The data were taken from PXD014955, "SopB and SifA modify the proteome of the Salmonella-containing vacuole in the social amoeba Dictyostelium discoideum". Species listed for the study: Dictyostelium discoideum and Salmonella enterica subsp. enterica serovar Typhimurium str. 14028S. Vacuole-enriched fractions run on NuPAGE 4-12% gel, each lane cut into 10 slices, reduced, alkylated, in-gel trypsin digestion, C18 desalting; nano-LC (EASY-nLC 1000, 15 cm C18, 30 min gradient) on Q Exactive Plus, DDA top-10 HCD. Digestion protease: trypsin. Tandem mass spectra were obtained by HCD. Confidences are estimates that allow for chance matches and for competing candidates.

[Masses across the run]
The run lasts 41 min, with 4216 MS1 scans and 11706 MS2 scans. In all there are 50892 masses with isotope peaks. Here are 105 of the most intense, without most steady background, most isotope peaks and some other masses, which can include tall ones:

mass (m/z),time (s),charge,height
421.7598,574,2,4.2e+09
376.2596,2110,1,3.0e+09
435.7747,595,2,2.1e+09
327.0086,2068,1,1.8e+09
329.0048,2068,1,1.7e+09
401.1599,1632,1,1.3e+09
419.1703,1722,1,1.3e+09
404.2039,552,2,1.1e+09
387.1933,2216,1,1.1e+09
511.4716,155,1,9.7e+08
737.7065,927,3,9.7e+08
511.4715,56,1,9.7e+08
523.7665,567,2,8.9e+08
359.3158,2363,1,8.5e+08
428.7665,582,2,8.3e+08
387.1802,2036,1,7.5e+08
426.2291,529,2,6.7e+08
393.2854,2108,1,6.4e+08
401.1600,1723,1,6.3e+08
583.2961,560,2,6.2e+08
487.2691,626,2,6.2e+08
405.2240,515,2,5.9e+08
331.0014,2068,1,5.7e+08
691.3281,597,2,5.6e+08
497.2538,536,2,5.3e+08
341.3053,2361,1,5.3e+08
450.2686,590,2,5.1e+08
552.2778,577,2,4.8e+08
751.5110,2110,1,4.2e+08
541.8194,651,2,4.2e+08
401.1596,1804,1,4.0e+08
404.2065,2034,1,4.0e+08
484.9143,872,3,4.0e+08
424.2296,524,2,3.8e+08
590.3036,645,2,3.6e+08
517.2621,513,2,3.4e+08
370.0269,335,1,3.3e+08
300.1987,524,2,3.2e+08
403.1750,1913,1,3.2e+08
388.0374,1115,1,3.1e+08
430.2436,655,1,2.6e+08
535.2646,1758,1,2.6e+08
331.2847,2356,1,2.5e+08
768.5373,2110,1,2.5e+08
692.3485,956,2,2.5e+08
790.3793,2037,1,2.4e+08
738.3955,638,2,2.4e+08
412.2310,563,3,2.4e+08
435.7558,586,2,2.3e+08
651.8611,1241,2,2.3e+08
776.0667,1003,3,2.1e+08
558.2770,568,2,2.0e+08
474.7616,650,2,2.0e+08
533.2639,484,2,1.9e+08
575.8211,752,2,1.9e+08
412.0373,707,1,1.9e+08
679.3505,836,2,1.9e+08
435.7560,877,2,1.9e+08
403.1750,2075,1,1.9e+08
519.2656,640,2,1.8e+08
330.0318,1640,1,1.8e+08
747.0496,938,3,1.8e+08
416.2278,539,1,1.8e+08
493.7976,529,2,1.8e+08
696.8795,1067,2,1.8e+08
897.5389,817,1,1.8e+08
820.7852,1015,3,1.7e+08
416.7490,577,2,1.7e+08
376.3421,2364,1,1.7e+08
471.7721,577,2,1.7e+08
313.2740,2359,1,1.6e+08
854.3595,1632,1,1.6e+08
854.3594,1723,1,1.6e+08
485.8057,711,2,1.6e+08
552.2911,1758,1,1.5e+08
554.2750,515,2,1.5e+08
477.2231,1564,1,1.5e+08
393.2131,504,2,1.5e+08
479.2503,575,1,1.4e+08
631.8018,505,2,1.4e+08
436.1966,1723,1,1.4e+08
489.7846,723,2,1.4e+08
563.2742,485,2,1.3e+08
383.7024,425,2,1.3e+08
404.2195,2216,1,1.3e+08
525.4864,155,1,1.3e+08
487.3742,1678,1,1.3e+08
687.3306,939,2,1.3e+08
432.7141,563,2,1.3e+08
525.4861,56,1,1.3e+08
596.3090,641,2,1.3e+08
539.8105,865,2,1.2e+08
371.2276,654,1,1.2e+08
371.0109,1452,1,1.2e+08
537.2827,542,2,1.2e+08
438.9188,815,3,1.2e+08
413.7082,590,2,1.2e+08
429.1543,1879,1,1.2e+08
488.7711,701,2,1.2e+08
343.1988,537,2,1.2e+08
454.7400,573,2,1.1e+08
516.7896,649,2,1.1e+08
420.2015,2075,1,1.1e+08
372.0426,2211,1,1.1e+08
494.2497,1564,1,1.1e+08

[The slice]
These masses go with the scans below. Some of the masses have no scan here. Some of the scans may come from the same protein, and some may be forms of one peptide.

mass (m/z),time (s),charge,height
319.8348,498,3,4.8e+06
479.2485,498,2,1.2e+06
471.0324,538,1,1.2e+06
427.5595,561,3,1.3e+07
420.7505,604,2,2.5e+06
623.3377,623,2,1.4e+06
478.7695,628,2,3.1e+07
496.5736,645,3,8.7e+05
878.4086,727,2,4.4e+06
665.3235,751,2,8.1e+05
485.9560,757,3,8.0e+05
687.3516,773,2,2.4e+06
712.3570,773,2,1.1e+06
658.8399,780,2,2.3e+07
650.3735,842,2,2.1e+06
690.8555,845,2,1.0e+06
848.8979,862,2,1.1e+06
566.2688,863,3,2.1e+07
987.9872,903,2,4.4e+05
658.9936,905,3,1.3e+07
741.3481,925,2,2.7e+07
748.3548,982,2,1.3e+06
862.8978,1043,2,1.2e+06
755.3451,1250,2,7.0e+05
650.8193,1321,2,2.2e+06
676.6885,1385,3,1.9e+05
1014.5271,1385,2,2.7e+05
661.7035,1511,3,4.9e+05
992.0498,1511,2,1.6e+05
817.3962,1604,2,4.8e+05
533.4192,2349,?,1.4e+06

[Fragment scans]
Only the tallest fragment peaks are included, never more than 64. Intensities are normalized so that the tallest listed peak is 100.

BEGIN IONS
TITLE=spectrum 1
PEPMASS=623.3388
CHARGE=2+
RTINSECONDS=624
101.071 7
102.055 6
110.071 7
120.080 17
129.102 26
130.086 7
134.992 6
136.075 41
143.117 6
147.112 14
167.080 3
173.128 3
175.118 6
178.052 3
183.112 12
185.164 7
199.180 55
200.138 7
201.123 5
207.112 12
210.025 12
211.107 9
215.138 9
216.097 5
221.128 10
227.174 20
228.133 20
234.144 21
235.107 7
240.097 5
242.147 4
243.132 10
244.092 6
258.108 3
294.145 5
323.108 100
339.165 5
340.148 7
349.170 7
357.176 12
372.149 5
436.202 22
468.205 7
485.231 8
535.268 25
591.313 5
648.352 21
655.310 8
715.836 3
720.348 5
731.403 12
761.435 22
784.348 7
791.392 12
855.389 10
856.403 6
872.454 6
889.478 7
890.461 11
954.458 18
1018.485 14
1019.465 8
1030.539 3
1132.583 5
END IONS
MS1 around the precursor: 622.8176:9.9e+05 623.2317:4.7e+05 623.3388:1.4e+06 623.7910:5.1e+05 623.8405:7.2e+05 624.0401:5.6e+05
Peak assignments: 147.112 (y1 +K) | 234.144 (y2 +S) | 349.170 (y3 +D) | 436.202 (y4 +S) | 535.268 (y5 +V) | 648.352 (y6 +I) | 761.435 (y7 +L) | 1132.583 (y10 +NEQ) | 228.133 (b2 +LN) | 357.176 (b3 +E) | 485.231 (b4 +Q) | 129.102 (y1-H2O) | 130.086 (y1-NH3) | 211.107 (b2-NH3) | 339.165 (b3-H2O) | 340.148 (b3-NH3) | 468.205 (b4-NH3) | 200.138 (a2) | 372.149 (internal-NEQ) | 101.071 (Imm-Q) | 102.055 (Imm-E)
Candidate sequences:
1) LNEQLIVSDSK	high, 99%

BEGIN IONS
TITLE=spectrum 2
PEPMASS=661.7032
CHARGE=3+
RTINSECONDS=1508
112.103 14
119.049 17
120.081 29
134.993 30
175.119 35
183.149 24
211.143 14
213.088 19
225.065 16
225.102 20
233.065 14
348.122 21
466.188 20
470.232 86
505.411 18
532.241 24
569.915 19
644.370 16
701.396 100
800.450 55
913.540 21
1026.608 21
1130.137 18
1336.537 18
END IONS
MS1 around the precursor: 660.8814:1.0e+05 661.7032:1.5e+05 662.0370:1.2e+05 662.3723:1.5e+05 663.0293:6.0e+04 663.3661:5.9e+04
Peak assignments: 175.119 (y1 +R) | 644.370 (y6) | 701.396 (y7 +G) | 800.450 (y8 +V) | 913.540 (y9 +L) | 348.122 (b3 +M[Oxidation]EA) | 532.241 (b5 +IA) | 213.088 (b2-CH4SO)
Candidate sequences:
1) M[Oxidation]EAIAPNLTILVGEIVGAR	fairly high, 90%

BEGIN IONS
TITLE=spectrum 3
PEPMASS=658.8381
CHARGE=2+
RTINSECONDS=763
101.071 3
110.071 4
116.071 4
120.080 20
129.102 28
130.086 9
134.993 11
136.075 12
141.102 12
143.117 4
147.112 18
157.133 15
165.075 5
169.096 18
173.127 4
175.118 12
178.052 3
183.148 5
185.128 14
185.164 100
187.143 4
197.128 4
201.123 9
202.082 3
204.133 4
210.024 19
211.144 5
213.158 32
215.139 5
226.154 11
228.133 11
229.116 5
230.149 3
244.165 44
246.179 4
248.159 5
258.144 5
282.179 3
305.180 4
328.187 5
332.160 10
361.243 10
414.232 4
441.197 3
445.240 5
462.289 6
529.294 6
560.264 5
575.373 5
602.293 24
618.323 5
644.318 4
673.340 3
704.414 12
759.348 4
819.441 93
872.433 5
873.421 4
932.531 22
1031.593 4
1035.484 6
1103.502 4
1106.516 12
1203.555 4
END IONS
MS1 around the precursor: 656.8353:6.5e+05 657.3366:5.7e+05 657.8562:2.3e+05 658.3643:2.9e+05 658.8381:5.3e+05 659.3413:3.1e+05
Peak assignments: 147.112 (y1 +K) | 244.165 (y2 +P) | 529.294 (y5 +EGV) | 644.318 (y6 +D) | 759.348 (y7 +D) | 872.433 (y8 +L) | 1035.484 (y9 +Y) | 1106.516 (y10 +A) | 602.293 (y11++ +P) | 211.144 (b2 +IP) | 282.179 (b3 +A) | 445.240 (b4 +Y) | 673.340 (b6 +LD) | 129.102 (y1-H2O) | 130.086 (y1-NH3) | 226.154 (y2-H2O) | 183.148 (a2) | 332.160 (internal-PAY) | 560.264 (internal-PAYLD) | 136.075 (Imm-Y)
Candidate sequences:
1) IPAYLDDEGVPK	high, 99%

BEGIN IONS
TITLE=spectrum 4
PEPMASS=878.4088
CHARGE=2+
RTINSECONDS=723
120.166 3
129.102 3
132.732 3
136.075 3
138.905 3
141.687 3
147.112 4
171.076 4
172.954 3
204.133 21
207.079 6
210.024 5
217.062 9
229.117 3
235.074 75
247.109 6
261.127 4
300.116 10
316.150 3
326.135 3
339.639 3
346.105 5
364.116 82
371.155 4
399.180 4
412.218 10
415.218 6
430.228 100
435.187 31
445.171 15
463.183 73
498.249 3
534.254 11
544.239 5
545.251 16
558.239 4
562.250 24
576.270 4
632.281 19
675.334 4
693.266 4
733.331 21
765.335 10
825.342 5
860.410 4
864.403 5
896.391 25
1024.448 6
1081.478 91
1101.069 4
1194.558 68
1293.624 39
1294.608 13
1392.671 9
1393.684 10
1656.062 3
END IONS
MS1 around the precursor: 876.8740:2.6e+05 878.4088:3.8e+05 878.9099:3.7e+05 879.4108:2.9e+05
Peak assignments: 147.112 (y1 +K) | 204.133 (y2 +G) | 430.228 (y4 +PE) | 545.251 (y5 +D) | 632.281 (y6 +S) | 733.331 (y7 +T) | 896.391 (y8 +Y) | 1024.448 (y9 +Q) | 1081.478 (y10 +G) | 1194.558 (y11 +L) | 1293.624 (y12 +V) | 235.074 (b2 +M[Oxidation]S) | 364.116 (b3 +E) | 463.183 (b4 +V) | 562.250 (b5 +V) | 675.334 (b6 +L) | 860.410 (b8 +GQ) | 129.102 (y1-H2O) | 316.150 (y3-NH3) | 412.218 (y4-H2O) | 171.076 (b2-CH4SO) | 217.062 (b2-H2O) | 300.116 (b3-CH4SO) | 346.105 (b3-H2O) | 445.171 (b4-H2O) | 544.239 (b5-H2O) | 207.079 (a2) | 435.187 (a4) | 534.254 (a5) | 229.117 (internal-EV) | 415.218 (internal-SEVV) | 136.075 (Imm-Y)
Candidate sequences:
1) M[Oxidation]SEVVLGQYTSDPEGK	high, 99%

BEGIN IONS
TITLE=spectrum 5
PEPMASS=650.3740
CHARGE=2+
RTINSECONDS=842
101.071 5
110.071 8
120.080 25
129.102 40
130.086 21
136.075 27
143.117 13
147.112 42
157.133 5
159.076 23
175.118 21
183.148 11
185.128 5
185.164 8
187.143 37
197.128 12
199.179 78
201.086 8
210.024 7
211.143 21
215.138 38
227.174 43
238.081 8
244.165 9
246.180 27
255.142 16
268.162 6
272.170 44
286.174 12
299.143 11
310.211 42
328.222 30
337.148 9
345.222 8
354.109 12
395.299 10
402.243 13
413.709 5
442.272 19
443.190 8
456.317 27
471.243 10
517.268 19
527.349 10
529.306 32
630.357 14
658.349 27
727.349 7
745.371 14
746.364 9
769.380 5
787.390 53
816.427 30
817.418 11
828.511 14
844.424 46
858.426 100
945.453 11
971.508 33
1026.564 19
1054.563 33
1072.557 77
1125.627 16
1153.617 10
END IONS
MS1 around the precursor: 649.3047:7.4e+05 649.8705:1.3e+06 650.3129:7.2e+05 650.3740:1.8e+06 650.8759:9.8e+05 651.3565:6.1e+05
Peak assignments: 175.118 (y1 +R) | 272.170 (y2 +P) | 442.272 (y4 +GI) | 529.306 (y5 +S) | 658.349 (y6 +E) | 787.390 (y7 +E) | 858.426 (y8 +A) | 971.508 (y9 +L) | 1072.557 (y10 +T) | 227.174 (b2 +IL) | 328.222 (b3 +T) | 255.142 (y2-NH3) | 769.380 (y7-H2O) | 310.211 (b3-H2O) | 199.179 (a2) | 157.133 (internal-LA-CO) | 183.148 (internal-IP-CO) | 185.128 (internal-LA) | 187.143 (internal-LT-CO) | 197.128 (internal-LT-H2O) | 201.086 (internal-AE) | 211.143 (internal-IP) | 215.138 (internal-LT) | 268.162 (internal-GIP) | 286.174 (internal-TLA)
Candidate sequences:
1) ILTLAEESGIPR at M+1	high, 99%

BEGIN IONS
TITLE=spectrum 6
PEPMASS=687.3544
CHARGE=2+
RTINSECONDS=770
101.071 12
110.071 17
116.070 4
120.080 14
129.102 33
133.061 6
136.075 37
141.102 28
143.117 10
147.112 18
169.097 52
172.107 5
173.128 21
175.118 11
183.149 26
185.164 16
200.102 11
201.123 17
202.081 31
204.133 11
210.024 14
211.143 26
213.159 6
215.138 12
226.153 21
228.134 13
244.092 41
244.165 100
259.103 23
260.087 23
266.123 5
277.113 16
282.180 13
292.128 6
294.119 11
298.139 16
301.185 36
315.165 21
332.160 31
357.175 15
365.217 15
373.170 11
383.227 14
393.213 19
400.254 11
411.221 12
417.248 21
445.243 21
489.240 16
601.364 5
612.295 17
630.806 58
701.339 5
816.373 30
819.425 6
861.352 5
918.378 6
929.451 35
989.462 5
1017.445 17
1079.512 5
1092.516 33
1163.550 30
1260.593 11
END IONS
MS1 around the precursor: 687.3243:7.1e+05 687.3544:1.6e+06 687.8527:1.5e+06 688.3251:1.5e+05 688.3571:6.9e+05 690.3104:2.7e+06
Peak assignments: 147.112 (y1 +K) | 244.165 (y2 +P) | 400.254 (y4 +GV) | 701.339 (y6 +D[Carbamidomethyl]E) | 816.373 (y7 +D) | 929.451 (y8 +L) | 1092.516 (y9 +Y) | 1163.550 (y10 +A) | 630.806 (y11++ +P) | 211.143 (b2 +IP) | 282.180 (b3 +A) | 445.243 (b4 +Y) | 129.102 (y1-H2O) | 226.153 (y2-H2O) | 383.227 (y4-NH3) | 183.149 (a2) | 417.248 (a4) | 332.160 (internal-PAY) | 136.075 (Imm-Y)
Candidate sequences:
1) IPAYLDD[Carbamidomethyl]EGVPK	very low, 20%
2) IPAYLDDE[Carbamidomethyl]GVPK	very low, 15%

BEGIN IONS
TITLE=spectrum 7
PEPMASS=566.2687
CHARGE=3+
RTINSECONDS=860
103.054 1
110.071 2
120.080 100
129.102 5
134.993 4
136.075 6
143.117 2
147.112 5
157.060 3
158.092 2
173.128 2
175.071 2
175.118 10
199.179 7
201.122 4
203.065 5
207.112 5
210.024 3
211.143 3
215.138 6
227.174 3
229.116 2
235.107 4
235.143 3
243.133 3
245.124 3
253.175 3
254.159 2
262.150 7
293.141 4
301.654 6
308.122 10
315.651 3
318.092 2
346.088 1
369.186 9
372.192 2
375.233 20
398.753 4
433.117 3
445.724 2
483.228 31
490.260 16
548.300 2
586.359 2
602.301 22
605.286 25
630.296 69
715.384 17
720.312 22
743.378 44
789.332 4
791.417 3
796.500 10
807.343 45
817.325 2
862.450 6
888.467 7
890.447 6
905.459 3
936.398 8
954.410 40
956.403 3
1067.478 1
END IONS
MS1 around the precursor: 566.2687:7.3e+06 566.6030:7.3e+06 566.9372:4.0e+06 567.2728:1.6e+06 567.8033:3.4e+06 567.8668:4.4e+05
Peak assignments: 175.118 (y1 +R) | 262.150 (y2 +S) | 375.233 (y3 +I) | 490.260 (y4 +D) | 605.286 (y5 +D) | 720.312 (y6 +D) | 807.343 (y7 +S) | 954.410 (y8 +F) | 254.159 (b2 +RP) | 369.186 (b3 +D) | 483.228 (b4 +N) | 630.296 (b5 +F) | 315.651 (b5++) | 743.378 (b6 +L) | 372.192 (b6++) | 890.447 (b7 +F) | 445.724 (b7++) | 158.092 (y1-NH3) | 245.124 (y2-NH3) | 789.332 (y7-H2O) | 936.398 (y8-H2O) | 602.301 (a5) | 715.384 (a6) | 862.450 (a7) | 173.128 (internal-IS-CO) | 175.071 (internal-SD-CO) | 201.122 (internal-IS) | 203.065 (internal-SD) | 207.112 (internal-FS-CO) | 229.116 (internal-DI) | 235.107 (internal-FS) | 318.092 (internal-SDD) | 346.088 (internal-DDD) | 433.117 (internal-SDDD) | 120.080 (Imm-F)
Candidate sequences:
1) RPDNFLFSDDDISR	high, 99%

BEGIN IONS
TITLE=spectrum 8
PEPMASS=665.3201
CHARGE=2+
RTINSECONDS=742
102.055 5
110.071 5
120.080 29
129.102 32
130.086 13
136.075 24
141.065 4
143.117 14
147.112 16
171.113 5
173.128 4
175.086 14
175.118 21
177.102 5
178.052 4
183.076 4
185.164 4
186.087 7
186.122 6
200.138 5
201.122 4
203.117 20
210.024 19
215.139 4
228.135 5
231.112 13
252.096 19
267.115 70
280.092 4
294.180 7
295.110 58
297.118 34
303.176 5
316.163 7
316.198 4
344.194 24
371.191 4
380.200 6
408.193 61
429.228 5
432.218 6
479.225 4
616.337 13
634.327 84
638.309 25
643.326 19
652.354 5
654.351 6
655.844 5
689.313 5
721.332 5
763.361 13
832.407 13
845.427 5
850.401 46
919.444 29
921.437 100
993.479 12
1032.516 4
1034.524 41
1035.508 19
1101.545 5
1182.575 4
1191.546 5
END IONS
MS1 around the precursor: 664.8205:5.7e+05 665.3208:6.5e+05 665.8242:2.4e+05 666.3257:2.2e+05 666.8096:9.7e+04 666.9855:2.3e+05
Peak assignments: 175.118 (y1 +R) | 634.327 (y6) | 763.361 (y7 +E) | 850.401 (y8 +S) | 921.437 (y9 +A) | 1034.524 (y10 +I) | 295.110 (b2 +M[Oxidation]F) | 408.193 (b3 +I) | 479.225 (b4 +A) | 231.112 (b2-CH4SO) | 344.194 (b3-CH4SO) | 267.115 (a2) | 380.200 (a3) | 102.055 (Imm-E) | 120.080 (Imm-F)
Candidate sequences:
1) M[Oxidation]FIASEPGAFSR at M+1	high, 99%

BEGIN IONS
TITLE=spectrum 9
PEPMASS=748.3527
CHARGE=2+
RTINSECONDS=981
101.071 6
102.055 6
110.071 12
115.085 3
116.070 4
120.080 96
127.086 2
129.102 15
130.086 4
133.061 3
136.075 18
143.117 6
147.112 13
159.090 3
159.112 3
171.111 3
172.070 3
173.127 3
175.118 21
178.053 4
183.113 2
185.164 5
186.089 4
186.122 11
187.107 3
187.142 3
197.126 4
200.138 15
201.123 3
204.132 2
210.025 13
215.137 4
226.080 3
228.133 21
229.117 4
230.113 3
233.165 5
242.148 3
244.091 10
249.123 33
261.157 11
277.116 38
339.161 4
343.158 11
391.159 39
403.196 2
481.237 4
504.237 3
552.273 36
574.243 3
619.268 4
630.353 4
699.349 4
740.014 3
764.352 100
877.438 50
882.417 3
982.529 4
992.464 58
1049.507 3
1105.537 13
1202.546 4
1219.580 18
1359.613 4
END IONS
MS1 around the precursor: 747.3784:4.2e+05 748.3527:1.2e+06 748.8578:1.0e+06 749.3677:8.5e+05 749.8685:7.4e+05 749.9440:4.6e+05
Peak assignments: 175.118 (y1 +R) | 481.237 (y3 +YE[Methyl]) | 552.273 (y4 +A) | 764.352 (y6 +PD) | 877.438 (y7 +L) | 992.464 (y8 +D) | 1105.537 (y9 +L) | 1219.580 (y10 +N) | 277.116 (b2 +FE) | 391.159 (b3 +N) | 504.237 (b4 +L) | 619.268 (b5 +D) | 249.123 (a2) | 200.138 (internal-NL-CO) | 201.123 (internal-LD-CO) | 226.080 (internal-EN-H2O) | 228.133 (internal-NL) | 229.117 (internal-LD) | 244.091 (internal-EN) | 343.158 (internal-NLD) | 102.055 (Imm-E) | 120.080 (Imm-F) | 136.075 (Imm-Y)
Candidate sequences:
1) FENLDLPDAYE[Methyl]R	fairly high, 90%

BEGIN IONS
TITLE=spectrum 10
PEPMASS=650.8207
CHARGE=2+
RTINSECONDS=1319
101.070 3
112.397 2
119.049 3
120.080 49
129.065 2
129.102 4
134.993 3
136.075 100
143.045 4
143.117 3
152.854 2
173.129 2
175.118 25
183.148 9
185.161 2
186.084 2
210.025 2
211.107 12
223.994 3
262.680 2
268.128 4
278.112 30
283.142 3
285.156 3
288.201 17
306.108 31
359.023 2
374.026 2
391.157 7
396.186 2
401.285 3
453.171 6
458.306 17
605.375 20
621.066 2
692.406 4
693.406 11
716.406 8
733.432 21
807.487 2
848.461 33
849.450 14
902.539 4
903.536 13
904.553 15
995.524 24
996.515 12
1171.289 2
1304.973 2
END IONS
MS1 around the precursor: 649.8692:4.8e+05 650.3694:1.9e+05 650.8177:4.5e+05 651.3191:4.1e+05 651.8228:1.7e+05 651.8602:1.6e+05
Peak assignments: 175.118 (y1 +R) | 288.201 (y2 +I) | 401.285 (y3 +I) | 458.306 (y4 +G) | 605.375 (y5 +F) | 733.432 (y6 +Q) | 848.461 (y7 +D) | 995.524 (y8 +F) | 143.045 (b2 +[Formyl]-GG) | 306.108 (b3 +Y) | 453.171 (b4 +F) | 716.406 (y6-NH3) | 278.112 (a3) | 391.157 (internal-FDQ) | 101.070 (Imm-Q) | 120.080 (Imm-F) | 136.075 (Imm-Y)
Candidate sequences:
1) [Formyl]-GGYFDQFGIIR	fairly high, 85%

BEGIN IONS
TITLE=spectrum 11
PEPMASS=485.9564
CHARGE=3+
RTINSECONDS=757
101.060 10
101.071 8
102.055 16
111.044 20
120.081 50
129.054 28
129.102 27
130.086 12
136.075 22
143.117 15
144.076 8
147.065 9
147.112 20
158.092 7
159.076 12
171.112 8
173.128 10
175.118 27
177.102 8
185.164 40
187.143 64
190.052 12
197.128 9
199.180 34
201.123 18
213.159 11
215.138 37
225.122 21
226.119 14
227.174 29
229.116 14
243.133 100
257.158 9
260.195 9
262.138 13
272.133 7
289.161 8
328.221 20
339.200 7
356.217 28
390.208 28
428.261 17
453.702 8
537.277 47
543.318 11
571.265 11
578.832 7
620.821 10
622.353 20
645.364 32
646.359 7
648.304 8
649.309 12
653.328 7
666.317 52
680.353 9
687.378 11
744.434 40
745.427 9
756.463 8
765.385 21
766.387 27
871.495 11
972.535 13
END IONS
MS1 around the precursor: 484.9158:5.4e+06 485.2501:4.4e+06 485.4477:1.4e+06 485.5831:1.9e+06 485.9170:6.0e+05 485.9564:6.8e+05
Peak assignments: 175.118 (y1 +R) | 428.261 (y4 +PGV) | 756.463 (y7 +SLK) | 871.495 (y8 +D) | 972.535 (y9 +T) | 543.318 (y10++ +L) | 578.832 (y11++ +A) | 622.353 (y12++ +S) | 213.159 (b2 +VL) | 158.092 (y1-NH3) | 257.158 (y2-NH3) | 185.164 (a2)
Candidate sequences:
1) VLSALTDSLKPGVR	fairly high, 90%

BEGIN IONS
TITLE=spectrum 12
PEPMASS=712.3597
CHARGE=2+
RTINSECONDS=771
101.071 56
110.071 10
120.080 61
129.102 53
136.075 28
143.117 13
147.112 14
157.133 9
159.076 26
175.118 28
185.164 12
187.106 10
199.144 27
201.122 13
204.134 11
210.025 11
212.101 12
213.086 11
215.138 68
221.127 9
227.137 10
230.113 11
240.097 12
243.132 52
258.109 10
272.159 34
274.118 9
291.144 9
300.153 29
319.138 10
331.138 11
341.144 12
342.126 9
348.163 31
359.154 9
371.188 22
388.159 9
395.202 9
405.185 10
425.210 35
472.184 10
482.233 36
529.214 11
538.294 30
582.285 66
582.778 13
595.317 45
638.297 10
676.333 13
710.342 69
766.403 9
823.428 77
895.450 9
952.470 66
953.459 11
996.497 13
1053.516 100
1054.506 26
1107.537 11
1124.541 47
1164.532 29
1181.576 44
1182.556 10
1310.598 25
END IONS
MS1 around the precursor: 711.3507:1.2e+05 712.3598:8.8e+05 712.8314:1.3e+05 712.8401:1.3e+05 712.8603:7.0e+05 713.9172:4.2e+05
Peak assignments: 175.118 (y1 +R) | 425.210 (y3 +SY) | 538.294 (y4 +L) | 710.342 (y5 +D[Carbamidomethyl]) | 823.428 (y6 +L) | 952.470 (y7 +E) | 1053.516 (y8 +T) | 1181.576 (y9 +Q) | 1310.598 (y10 +E) | 243.132 (b2 +IE) | 371.188 (b3 +Q) | 1164.532 (y9-NH3) | 582.285 (y9-H2O++) | 582.778 (y9-NH3++) | 215.138 (a2) | 201.122 (internal-LS) | 212.101 (internal-QT-H2O) | 230.113 (internal-QT) | 240.097 (internal-EQ-H2O) | 258.109 (internal-EQ) | 341.144 (internal-EQT-H2O) | 359.154 (internal-EQT) | 101.071 (Imm-Q) | 136.075 (Imm-Y)
Candidate sequences:
1) IEQTELD[Carbamidomethyl]LSYR	low, 50%

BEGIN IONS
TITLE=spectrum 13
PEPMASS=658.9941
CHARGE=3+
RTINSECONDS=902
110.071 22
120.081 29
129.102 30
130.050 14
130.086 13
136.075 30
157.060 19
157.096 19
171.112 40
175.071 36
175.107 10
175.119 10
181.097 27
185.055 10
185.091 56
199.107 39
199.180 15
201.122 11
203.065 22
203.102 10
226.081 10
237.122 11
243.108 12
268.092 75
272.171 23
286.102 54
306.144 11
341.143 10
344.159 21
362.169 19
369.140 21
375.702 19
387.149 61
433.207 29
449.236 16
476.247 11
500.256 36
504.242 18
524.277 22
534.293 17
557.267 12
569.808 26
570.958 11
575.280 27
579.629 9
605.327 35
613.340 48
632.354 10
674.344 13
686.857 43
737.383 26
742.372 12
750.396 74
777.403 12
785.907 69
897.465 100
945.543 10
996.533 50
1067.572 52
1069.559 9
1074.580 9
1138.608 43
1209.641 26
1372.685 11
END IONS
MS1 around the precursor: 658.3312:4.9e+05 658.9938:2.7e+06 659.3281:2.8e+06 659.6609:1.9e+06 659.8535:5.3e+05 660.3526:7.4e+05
Peak assignments: 175.119 (y1 +R) | 272.171 (y2 +P) | 500.256 (y4 +NN) | 613.340 (y5 +I) | 750.396 (y6 +H) | 375.702 (y6++) | 897.465 (y7 +F) | 449.236 (y7++) | 996.533 (y8 +V) | 1067.572 (y9 +A) | 534.293 (y9++) | 1138.608 (y10 +A) | 569.808 (y10++) | 1209.641 (y11 +A) | 605.327 (y11++) | 686.857 (y12++ +Y) | 737.383 (y13++ +T) | 785.907 (y14++ +P) | 203.065 (b2 +DS) | 185.055 (b2-H2O) | 286.102 (b3-H2O) | 387.149 (b4-H2O) | 175.071 (a2) | 171.112 (internal-AV) | 175.107 (internal-TT-CO) | 181.097 (internal-TP-H2O) | 185.091 (internal-TT-H2O) | 199.107 (internal-TP) | 203.102 (internal-TT) | 306.144 (internal-YAA) | 344.159 (internal-PTY-H2O) | 362.169 (internal-PTY) | 433.207 (internal-PTYA) | 504.242 (internal-PTYAA) | 575.280 (internal-PTYAAA) | 110.071 (Imm-H) | 120.081 (Imm-F) | 136.075 (Imm-Y)
Candidate sequences:
1) DSTTPTYAAAVFHINNPR	high, 99%

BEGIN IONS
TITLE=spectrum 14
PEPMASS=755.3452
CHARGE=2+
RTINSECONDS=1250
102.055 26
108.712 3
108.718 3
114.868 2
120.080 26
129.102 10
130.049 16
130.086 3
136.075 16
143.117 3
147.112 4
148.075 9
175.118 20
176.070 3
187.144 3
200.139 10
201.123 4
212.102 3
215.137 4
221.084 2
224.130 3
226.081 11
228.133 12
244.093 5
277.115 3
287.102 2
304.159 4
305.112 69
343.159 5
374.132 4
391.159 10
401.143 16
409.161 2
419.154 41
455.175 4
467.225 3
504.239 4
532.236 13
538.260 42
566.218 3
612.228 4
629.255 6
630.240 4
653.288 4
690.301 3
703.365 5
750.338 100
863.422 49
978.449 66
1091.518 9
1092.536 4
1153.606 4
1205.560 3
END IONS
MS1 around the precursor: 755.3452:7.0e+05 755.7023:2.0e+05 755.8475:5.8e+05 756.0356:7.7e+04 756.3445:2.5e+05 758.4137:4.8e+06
Peak assignments: 175.118 (y1 +R) | 304.159 (y2 +E) | 467.225 (y3 +Y) | 538.260 (y4 +A) | 653.288 (y5 +D) | 750.338 (y6 +P) | 863.422 (y7 +L) | 978.449 (y8 +D) | 176.070 (b1 +[Formyl]-F) | 305.112 (b2 +E) | 419.154 (b3 +N) | 532.236 (b4 +L) | 287.102 (b2-H2O) | 401.143 (b3-H2O) | 629.255 (b5-H2O) | 630.240 (b5-NH3) | 148.075 (a1) | 277.115 (a2) | 391.159 (a3) | 504.239 (a4) | 200.139 (internal-NL-CO) | 226.081 (internal-EN-H2O) | 228.133 (internal-NL) | 244.093 (internal-EN) | 343.159 (internal-NLD) | 102.055 (Imm-E) | 120.080 (Imm-F) | 136.075 (Imm-Y)
Candidate sequences:
1) [Formyl]-FENLDLPDAYER	fairly high, 85%

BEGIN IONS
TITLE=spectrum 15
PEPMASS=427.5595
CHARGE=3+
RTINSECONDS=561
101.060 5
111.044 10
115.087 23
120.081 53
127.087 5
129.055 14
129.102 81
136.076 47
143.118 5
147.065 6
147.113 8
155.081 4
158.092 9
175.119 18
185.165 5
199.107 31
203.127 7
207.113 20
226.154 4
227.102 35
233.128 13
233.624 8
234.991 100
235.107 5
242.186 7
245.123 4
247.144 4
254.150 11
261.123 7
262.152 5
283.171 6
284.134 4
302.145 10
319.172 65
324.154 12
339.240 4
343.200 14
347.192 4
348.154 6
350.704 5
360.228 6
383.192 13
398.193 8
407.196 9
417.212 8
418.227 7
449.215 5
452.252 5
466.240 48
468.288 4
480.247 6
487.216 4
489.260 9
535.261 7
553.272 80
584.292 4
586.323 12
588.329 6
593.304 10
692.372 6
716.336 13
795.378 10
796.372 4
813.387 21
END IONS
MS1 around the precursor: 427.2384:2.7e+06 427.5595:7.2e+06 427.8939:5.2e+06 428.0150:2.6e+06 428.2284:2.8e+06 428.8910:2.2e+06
Peak assignments: 175.119 (y1 +R) | 262.152 (y2 +S) | 319.172 (y3 +G) | 466.240 (y4 +F) | 233.624 (y4++) | 553.272 (y5 +S) | 716.336 (y6 +Y) | 813.387 (y7 +P) | 407.196 (y7++) | 584.292 (y10++ +KPE) | 242.186 (b2 +IK) | 339.240 (b3 +P) | 283.171 (b5++ +EP) | 158.092 (y1-NH3) | 245.123 (y2-NH3) | 302.145 (y3-NH3) | 449.215 (y4-NH3) | 535.261 (y5-H2O) | 795.378 (y7-H2O) | 398.193 (y7-H2O++) | 199.107 (internal-PE-CO) | 207.113 (internal-SF-CO) | 226.154 (internal-KP) | 227.102 (internal-PE) | 233.128 (internal-PY-CO) | 235.107 (internal-SF) | 261.123 (internal-PY) | 324.154 (internal-PEP) | 348.154 (internal-PYS) | 452.252 (internal-KPEP) | 487.216 (internal-PEPY) | 120.081 (Imm-F) | 136.076 (Imm-Y)
Candidate sequences:
1) IKPEPYSFGSR	high, 99%

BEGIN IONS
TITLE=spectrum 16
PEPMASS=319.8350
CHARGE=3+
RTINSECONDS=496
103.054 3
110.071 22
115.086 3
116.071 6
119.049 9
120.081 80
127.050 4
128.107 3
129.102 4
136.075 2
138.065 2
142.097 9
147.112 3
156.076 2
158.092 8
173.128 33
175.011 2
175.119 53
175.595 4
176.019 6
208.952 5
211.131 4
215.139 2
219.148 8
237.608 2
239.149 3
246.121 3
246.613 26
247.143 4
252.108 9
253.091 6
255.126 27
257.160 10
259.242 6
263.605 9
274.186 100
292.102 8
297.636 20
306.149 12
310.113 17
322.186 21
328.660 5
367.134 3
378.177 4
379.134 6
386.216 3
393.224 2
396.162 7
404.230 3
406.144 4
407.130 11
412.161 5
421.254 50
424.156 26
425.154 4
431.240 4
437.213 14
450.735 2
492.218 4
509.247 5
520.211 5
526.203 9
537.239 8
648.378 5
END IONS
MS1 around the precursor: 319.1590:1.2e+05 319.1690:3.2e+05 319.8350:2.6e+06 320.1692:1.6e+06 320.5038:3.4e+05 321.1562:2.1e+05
Peak assignments: 175.119 (y1 +R) | 274.186 (y2 +V) | 421.254 (y3 +F) | 211.131 (y3++) | 648.378 (y5 +NL) | 393.224 (y6++ +H) | 450.735 (y7++ +D) | 310.113 (b3 +GDH) | 424.156 (b4 +N) | 537.239 (b5 +L) | 158.092 (y1-NH3) | 257.160 (y2-NH3) | 404.230 (y3-NH3) | 292.102 (b3-H2O) | 406.144 (b4-H2O) | 407.130 (b4-NH3) | 520.211 (b5-NH3) | 396.162 (a4) | 509.247 (a5) | 219.148 (internal-FV-CO) | 247.143 (internal-FV) | 252.108 (internal-HN) | 253.091 (internal-DH) | 367.134 (internal-DHN) | 110.071 (Imm-H) | 120.081 (Imm-F)
Candidate sequences:
1) GDHNLFVR	high, 99%

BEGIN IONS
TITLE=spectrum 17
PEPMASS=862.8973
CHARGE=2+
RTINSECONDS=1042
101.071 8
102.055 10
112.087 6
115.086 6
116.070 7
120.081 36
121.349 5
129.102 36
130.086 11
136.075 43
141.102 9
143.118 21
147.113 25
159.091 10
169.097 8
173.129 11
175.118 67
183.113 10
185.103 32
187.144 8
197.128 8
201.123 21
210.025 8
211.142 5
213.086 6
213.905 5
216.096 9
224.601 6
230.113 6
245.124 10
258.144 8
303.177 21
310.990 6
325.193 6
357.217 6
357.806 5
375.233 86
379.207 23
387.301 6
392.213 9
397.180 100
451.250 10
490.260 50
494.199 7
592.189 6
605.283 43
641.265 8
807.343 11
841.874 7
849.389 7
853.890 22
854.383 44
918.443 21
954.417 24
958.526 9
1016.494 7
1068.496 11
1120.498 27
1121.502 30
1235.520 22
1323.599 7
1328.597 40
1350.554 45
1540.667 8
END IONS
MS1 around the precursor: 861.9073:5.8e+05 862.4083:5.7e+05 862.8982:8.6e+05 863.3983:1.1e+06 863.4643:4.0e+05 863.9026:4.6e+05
Relative to scan 7, the neutral mass is about 28.00 Da heavier. Recurring here: that scan's y1, y3, y4, y5, y7 and y8. Moved by the same mass: that scan's b3 to 397.180, b7 to 918.443.
Peak assignments: 175.118 (y1 +R) | 375.233 (y3 +IS) | 490.260 (y4 +D) | 605.283 (y5 +D) | 807.343 (y7 +SD) | 954.417 (y8 +F) | 1328.597 (y11 +NFL) | 1540.667 (y13 +PD) | 185.103 (b1 +[Formyl]-R) | 397.180 (b3 +PD) | 918.443 (b7) | 1120.498 (b9 +SD) | 1235.520 (b10 +D) | 1350.554 (b11 +D) | 245.124 (y2-NH3) | 357.217 (y3-H2O) | 494.199 (b4-NH3) | 641.265 (b5-NH3) | 853.890 (parent-H2O++) | 854.383 (parent-NH3++) | 173.129 (internal-IS-CO) | 183.113 (internal-IS-H2O) | 201.123 (internal-IS) | 213.086 (internal-PD) | 112.087 (Imm-R-NH3) | 120.081 (Imm-F) | 1121.502 (b9 isotope)
Candidate sequences:
1) [Formyl]-RPDNFLFSDDDISR	fairly high, 85%

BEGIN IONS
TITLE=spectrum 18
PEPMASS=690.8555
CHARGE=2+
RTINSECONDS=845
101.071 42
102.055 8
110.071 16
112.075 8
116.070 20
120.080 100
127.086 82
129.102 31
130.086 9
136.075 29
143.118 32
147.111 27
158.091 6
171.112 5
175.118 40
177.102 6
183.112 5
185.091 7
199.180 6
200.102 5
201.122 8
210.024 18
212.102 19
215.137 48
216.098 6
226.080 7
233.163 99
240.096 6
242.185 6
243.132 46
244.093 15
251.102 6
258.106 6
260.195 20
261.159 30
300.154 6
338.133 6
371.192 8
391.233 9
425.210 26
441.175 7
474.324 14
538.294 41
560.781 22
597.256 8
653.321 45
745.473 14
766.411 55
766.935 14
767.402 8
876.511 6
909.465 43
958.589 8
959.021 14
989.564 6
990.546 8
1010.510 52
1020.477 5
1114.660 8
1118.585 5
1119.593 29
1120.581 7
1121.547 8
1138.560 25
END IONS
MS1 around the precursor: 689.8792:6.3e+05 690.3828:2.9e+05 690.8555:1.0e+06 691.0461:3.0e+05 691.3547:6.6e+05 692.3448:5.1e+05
Peak assignments: 175.118 (y1 +R) | 425.210 (y3 +SY) | 538.294 (y4 +L) | 653.321 (y5 +D) | 766.411 (y6 +L) | 909.465 (y7 +E[Methyl]) | 1010.510 (y8 +T) | 1138.560 (y9 +Q) | 243.132 (b2 +IE) | 371.192 (b3 +Q) | 158.091 (y1-NH3) | 1121.547 (y9-NH3) | 560.781 (y9-H2O++) | 215.137 (a2) | 101.071 (Imm-Q) | 102.055 (Imm-E) | 136.075 (Imm-Y)
Candidate sequences:
1) IEQTE[Methyl]LDLSYR	fairly high, 90%

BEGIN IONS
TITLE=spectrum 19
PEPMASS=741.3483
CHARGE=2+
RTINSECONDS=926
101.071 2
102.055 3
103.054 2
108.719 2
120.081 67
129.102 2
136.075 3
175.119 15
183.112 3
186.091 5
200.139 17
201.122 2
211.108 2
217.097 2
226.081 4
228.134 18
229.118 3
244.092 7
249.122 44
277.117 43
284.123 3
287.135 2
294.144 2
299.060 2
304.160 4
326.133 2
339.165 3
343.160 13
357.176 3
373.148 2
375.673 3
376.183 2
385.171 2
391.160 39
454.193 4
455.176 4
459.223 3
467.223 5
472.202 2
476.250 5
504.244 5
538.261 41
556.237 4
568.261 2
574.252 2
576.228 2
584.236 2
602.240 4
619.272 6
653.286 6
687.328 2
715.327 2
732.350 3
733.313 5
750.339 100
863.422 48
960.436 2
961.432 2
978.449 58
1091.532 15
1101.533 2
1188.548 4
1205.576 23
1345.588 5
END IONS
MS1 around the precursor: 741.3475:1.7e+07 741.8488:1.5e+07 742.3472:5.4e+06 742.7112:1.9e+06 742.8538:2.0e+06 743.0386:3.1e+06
Relative to scan 9, the neutral mass is about 14.01 Da lighter. Shared peaks include that scan's b2, b3, b4, b5 and y1. Shifted by that mass: that scan's y3 to 467.223, y4 to 538.261, y6 to 750.339, y7 to 863.422, y8 to 978.449.
Peak assignments: 175.119 (y1 +R) | 304.160 (y2 +E) | 467.223 (y3 +Y) | 538.261 (y4 +A) | 653.286 (y5 +D) | 750.339 (y6 +P) | 375.673 (y6++) | 863.422 (y7 +L) | 978.449 (y8 +D) | 1091.532 (y9 +L) | 1205.576 (y10 +N) | 277.117 (b2 +FE) | 391.160 (b3 +N) | 504.244 (b4 +L) | 619.272 (b5 +D) | 732.350 (b6 +L) | 287.135 (y2-NH3) | 733.313 (y6-NH3) | 960.436 (y8-H2O) | 1188.548 (y10-NH3) | 373.148 (b3-H2O) | 602.240 (b5-NH3) | 715.327 (b6-NH3) | 249.122 (a2) | 476.250 (a4) | 200.139 (internal-NL-CO) | 201.122 (internal-LD-CO) | 226.081 (internal-EN-H2O) | 228.134 (internal-NL) | 229.118 (internal-LD) | 244.092 (internal-EN) | 284.123 (internal-PDA) | 339.165 (internal-ENL-H2O) | 343.160 (internal-NLD) | 357.176 (internal-ENL) | 472.202 (internal-ENLD) | 576.228 (internal-PDAYE) | 102.055 (Imm-E) | 120.081 (Imm-F) | 136.075 (Imm-Y)
Candidate sequences:
1) FENLDLPDAYER	high, 99%

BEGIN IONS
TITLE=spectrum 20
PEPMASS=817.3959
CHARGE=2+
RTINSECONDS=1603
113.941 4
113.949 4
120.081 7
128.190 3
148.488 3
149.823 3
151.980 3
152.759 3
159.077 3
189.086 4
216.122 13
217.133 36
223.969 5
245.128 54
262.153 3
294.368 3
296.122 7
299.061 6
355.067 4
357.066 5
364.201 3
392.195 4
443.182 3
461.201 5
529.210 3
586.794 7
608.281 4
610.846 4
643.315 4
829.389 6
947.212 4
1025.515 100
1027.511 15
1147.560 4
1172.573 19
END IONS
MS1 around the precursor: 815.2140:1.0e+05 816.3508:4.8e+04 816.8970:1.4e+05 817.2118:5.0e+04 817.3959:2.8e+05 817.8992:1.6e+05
Peak assignments: 643.315 (y5) | 829.389 (y6 +W) | 1025.515 (y8 +PV) | 1172.573 (y9 +F) | 586.794 (y9++) | 461.201 (b4) | 296.122 (b3-H2O) | 189.086 (a2) | 217.133 (internal-PF-CO) | 245.128 (internal-PF) | 392.195 (internal-PFF) | 120.081 (Imm-F)
Candidate sequences:
1) DTPFFPVWSSFFR at M+1	medium, 75%

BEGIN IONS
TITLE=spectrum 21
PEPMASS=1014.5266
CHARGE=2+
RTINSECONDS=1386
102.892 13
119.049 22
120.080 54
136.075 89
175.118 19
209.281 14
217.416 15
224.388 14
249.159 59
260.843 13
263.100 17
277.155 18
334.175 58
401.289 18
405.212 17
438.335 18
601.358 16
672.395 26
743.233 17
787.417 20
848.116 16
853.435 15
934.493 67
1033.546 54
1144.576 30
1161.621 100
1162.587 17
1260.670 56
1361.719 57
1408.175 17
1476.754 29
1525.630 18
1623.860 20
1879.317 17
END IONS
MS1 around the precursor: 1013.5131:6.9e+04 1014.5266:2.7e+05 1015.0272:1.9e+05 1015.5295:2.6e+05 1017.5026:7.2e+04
Peak assignments: 175.118 (y1 +R) | 401.289 (y3 +II) | 601.358 (y5 +AE) | 672.395 (y6 +A) | 787.417 (y7 +D) | 934.493 (y8 +F) | 1033.546 (y9 +V) | 1161.621 (y10 +Q) | 1260.670 (y11 +V) | 1361.719 (y12 +T) | 1476.754 (y13 +D) | 1623.860 (y14 +F) | 277.155 (b2 +YL) | 334.175 (b3 +G) | 405.212 (b4 +A) | 1144.576 (y10-NH3) | 249.159 (a2) | 263.100 (internal-FD) | 120.080 (Imm-F) | 136.075 (Imm-Y)
Candidate sequences:
1) YLGAFDTVQVFDAAEIIR	high, 99%

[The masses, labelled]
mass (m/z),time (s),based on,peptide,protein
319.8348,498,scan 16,GDHNLFVR,g6pd-1
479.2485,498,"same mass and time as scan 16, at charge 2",GDHNLFVR,g6pd-1
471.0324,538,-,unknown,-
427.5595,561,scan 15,IKPEPYSFGSR,g6pd-1
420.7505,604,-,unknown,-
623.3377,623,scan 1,LNEQLIVSDSK,nop58
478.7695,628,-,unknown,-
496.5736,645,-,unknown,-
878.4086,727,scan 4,M[Oxidation]SEVVLGQYTSDPEGK,g6pd-1
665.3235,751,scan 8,M[Oxidation]FIASEPGAFSR at M+1,Glutamine--fructose-6-phosphate aminotransferase [isomerizing] (Q54LK1)
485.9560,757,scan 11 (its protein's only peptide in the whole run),VLSALTDSLKPGVR,abpC (rests on one peptide)
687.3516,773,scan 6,IPAYLDD[Carbamidomethyl]EGVPK (only a guess),"g6pd-1, if the peptide is right"
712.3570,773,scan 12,IEQTELD[Carbamidomethyl]LSYR (only a guess),"g6pd-1, if the peptide is right"
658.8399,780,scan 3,IPAYLDDEGVPK,g6pd-1
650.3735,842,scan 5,ILTLAEESGIPR at M+1,Glutamine--fructose-6-phosphate aminotransferase [isomerizing] (Q54LK1)
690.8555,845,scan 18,IEQTE[Methyl]LDLSYR,g6pd-1
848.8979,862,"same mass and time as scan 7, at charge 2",RPDNFLFSDDDISR,g6pd-1
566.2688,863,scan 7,RPDNFLFSDDDISR,g6pd-1
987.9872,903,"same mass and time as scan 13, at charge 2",DSTTPTYAAAVFHINNPR,g6pd-1
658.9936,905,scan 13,DSTTPTYAAAVFHINNPR,g6pd-1
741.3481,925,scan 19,FENLDLPDAYER,g6pd-1
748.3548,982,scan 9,FENLDLPDAYE[Methyl]R,g6pd-1
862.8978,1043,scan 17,[Formyl]-RPDNFLFSDDDISR,g6pd-1
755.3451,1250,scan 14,[Formyl]-FENLDLPDAYER,g6pd-1
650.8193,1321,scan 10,[Formyl]-GGYFDQFGIIR,g6pd-1
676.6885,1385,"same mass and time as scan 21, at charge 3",YLGAFDTVQVFDAAEIIR,Glutamine--fructose-6-phosphate aminotransferase [isomerizing] (Q54LK1)
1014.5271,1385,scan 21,YLGAFDTVQVFDAAEIIR,Glutamine--fructose-6-phosphate aminotransferase [isomerizing] (Q54LK1)
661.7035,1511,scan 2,M[Oxidation]EAIAPNLTILVGEIVGAR,nop58
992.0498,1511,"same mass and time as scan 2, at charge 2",M[Oxidation]EAIAPNLTILVGEIVGAR,nop58
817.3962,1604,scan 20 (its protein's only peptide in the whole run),DTPFFPVWSSFFR at M+1 (uncertain),"slc44a2, if the peptide is right (rests on one peptide)"
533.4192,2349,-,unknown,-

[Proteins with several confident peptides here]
- Scans 1 and 2: 2 peptides of Nucleolar protein 58 (nop58, Q55FI4). These scans cover residues 86-96 and 281-299 of its 638 residues.
- Scans 3, 4, 7, 9, 10, 13, 14, 15, 16, 17, 18 and 19: 9 peptides of Glucose-6-phosphate 1-dehydrogenase (g6pd-1, Q557D2). These scans cover residues 227-237, 280-325, 352-365, 393-403, 406-417, 425-432 and 455-465 of its 497 residues. Scans 6 and 12 may belong here too.
- Scans 5, 8 and 21: 3 peptides of Glutamine--fructose-6-phosphate aminotransferase [isomerizing] (DDB_G0286603, Q54LK1). These scans cover residues 236-247, 360-377 and 402-413 of its 649 residues.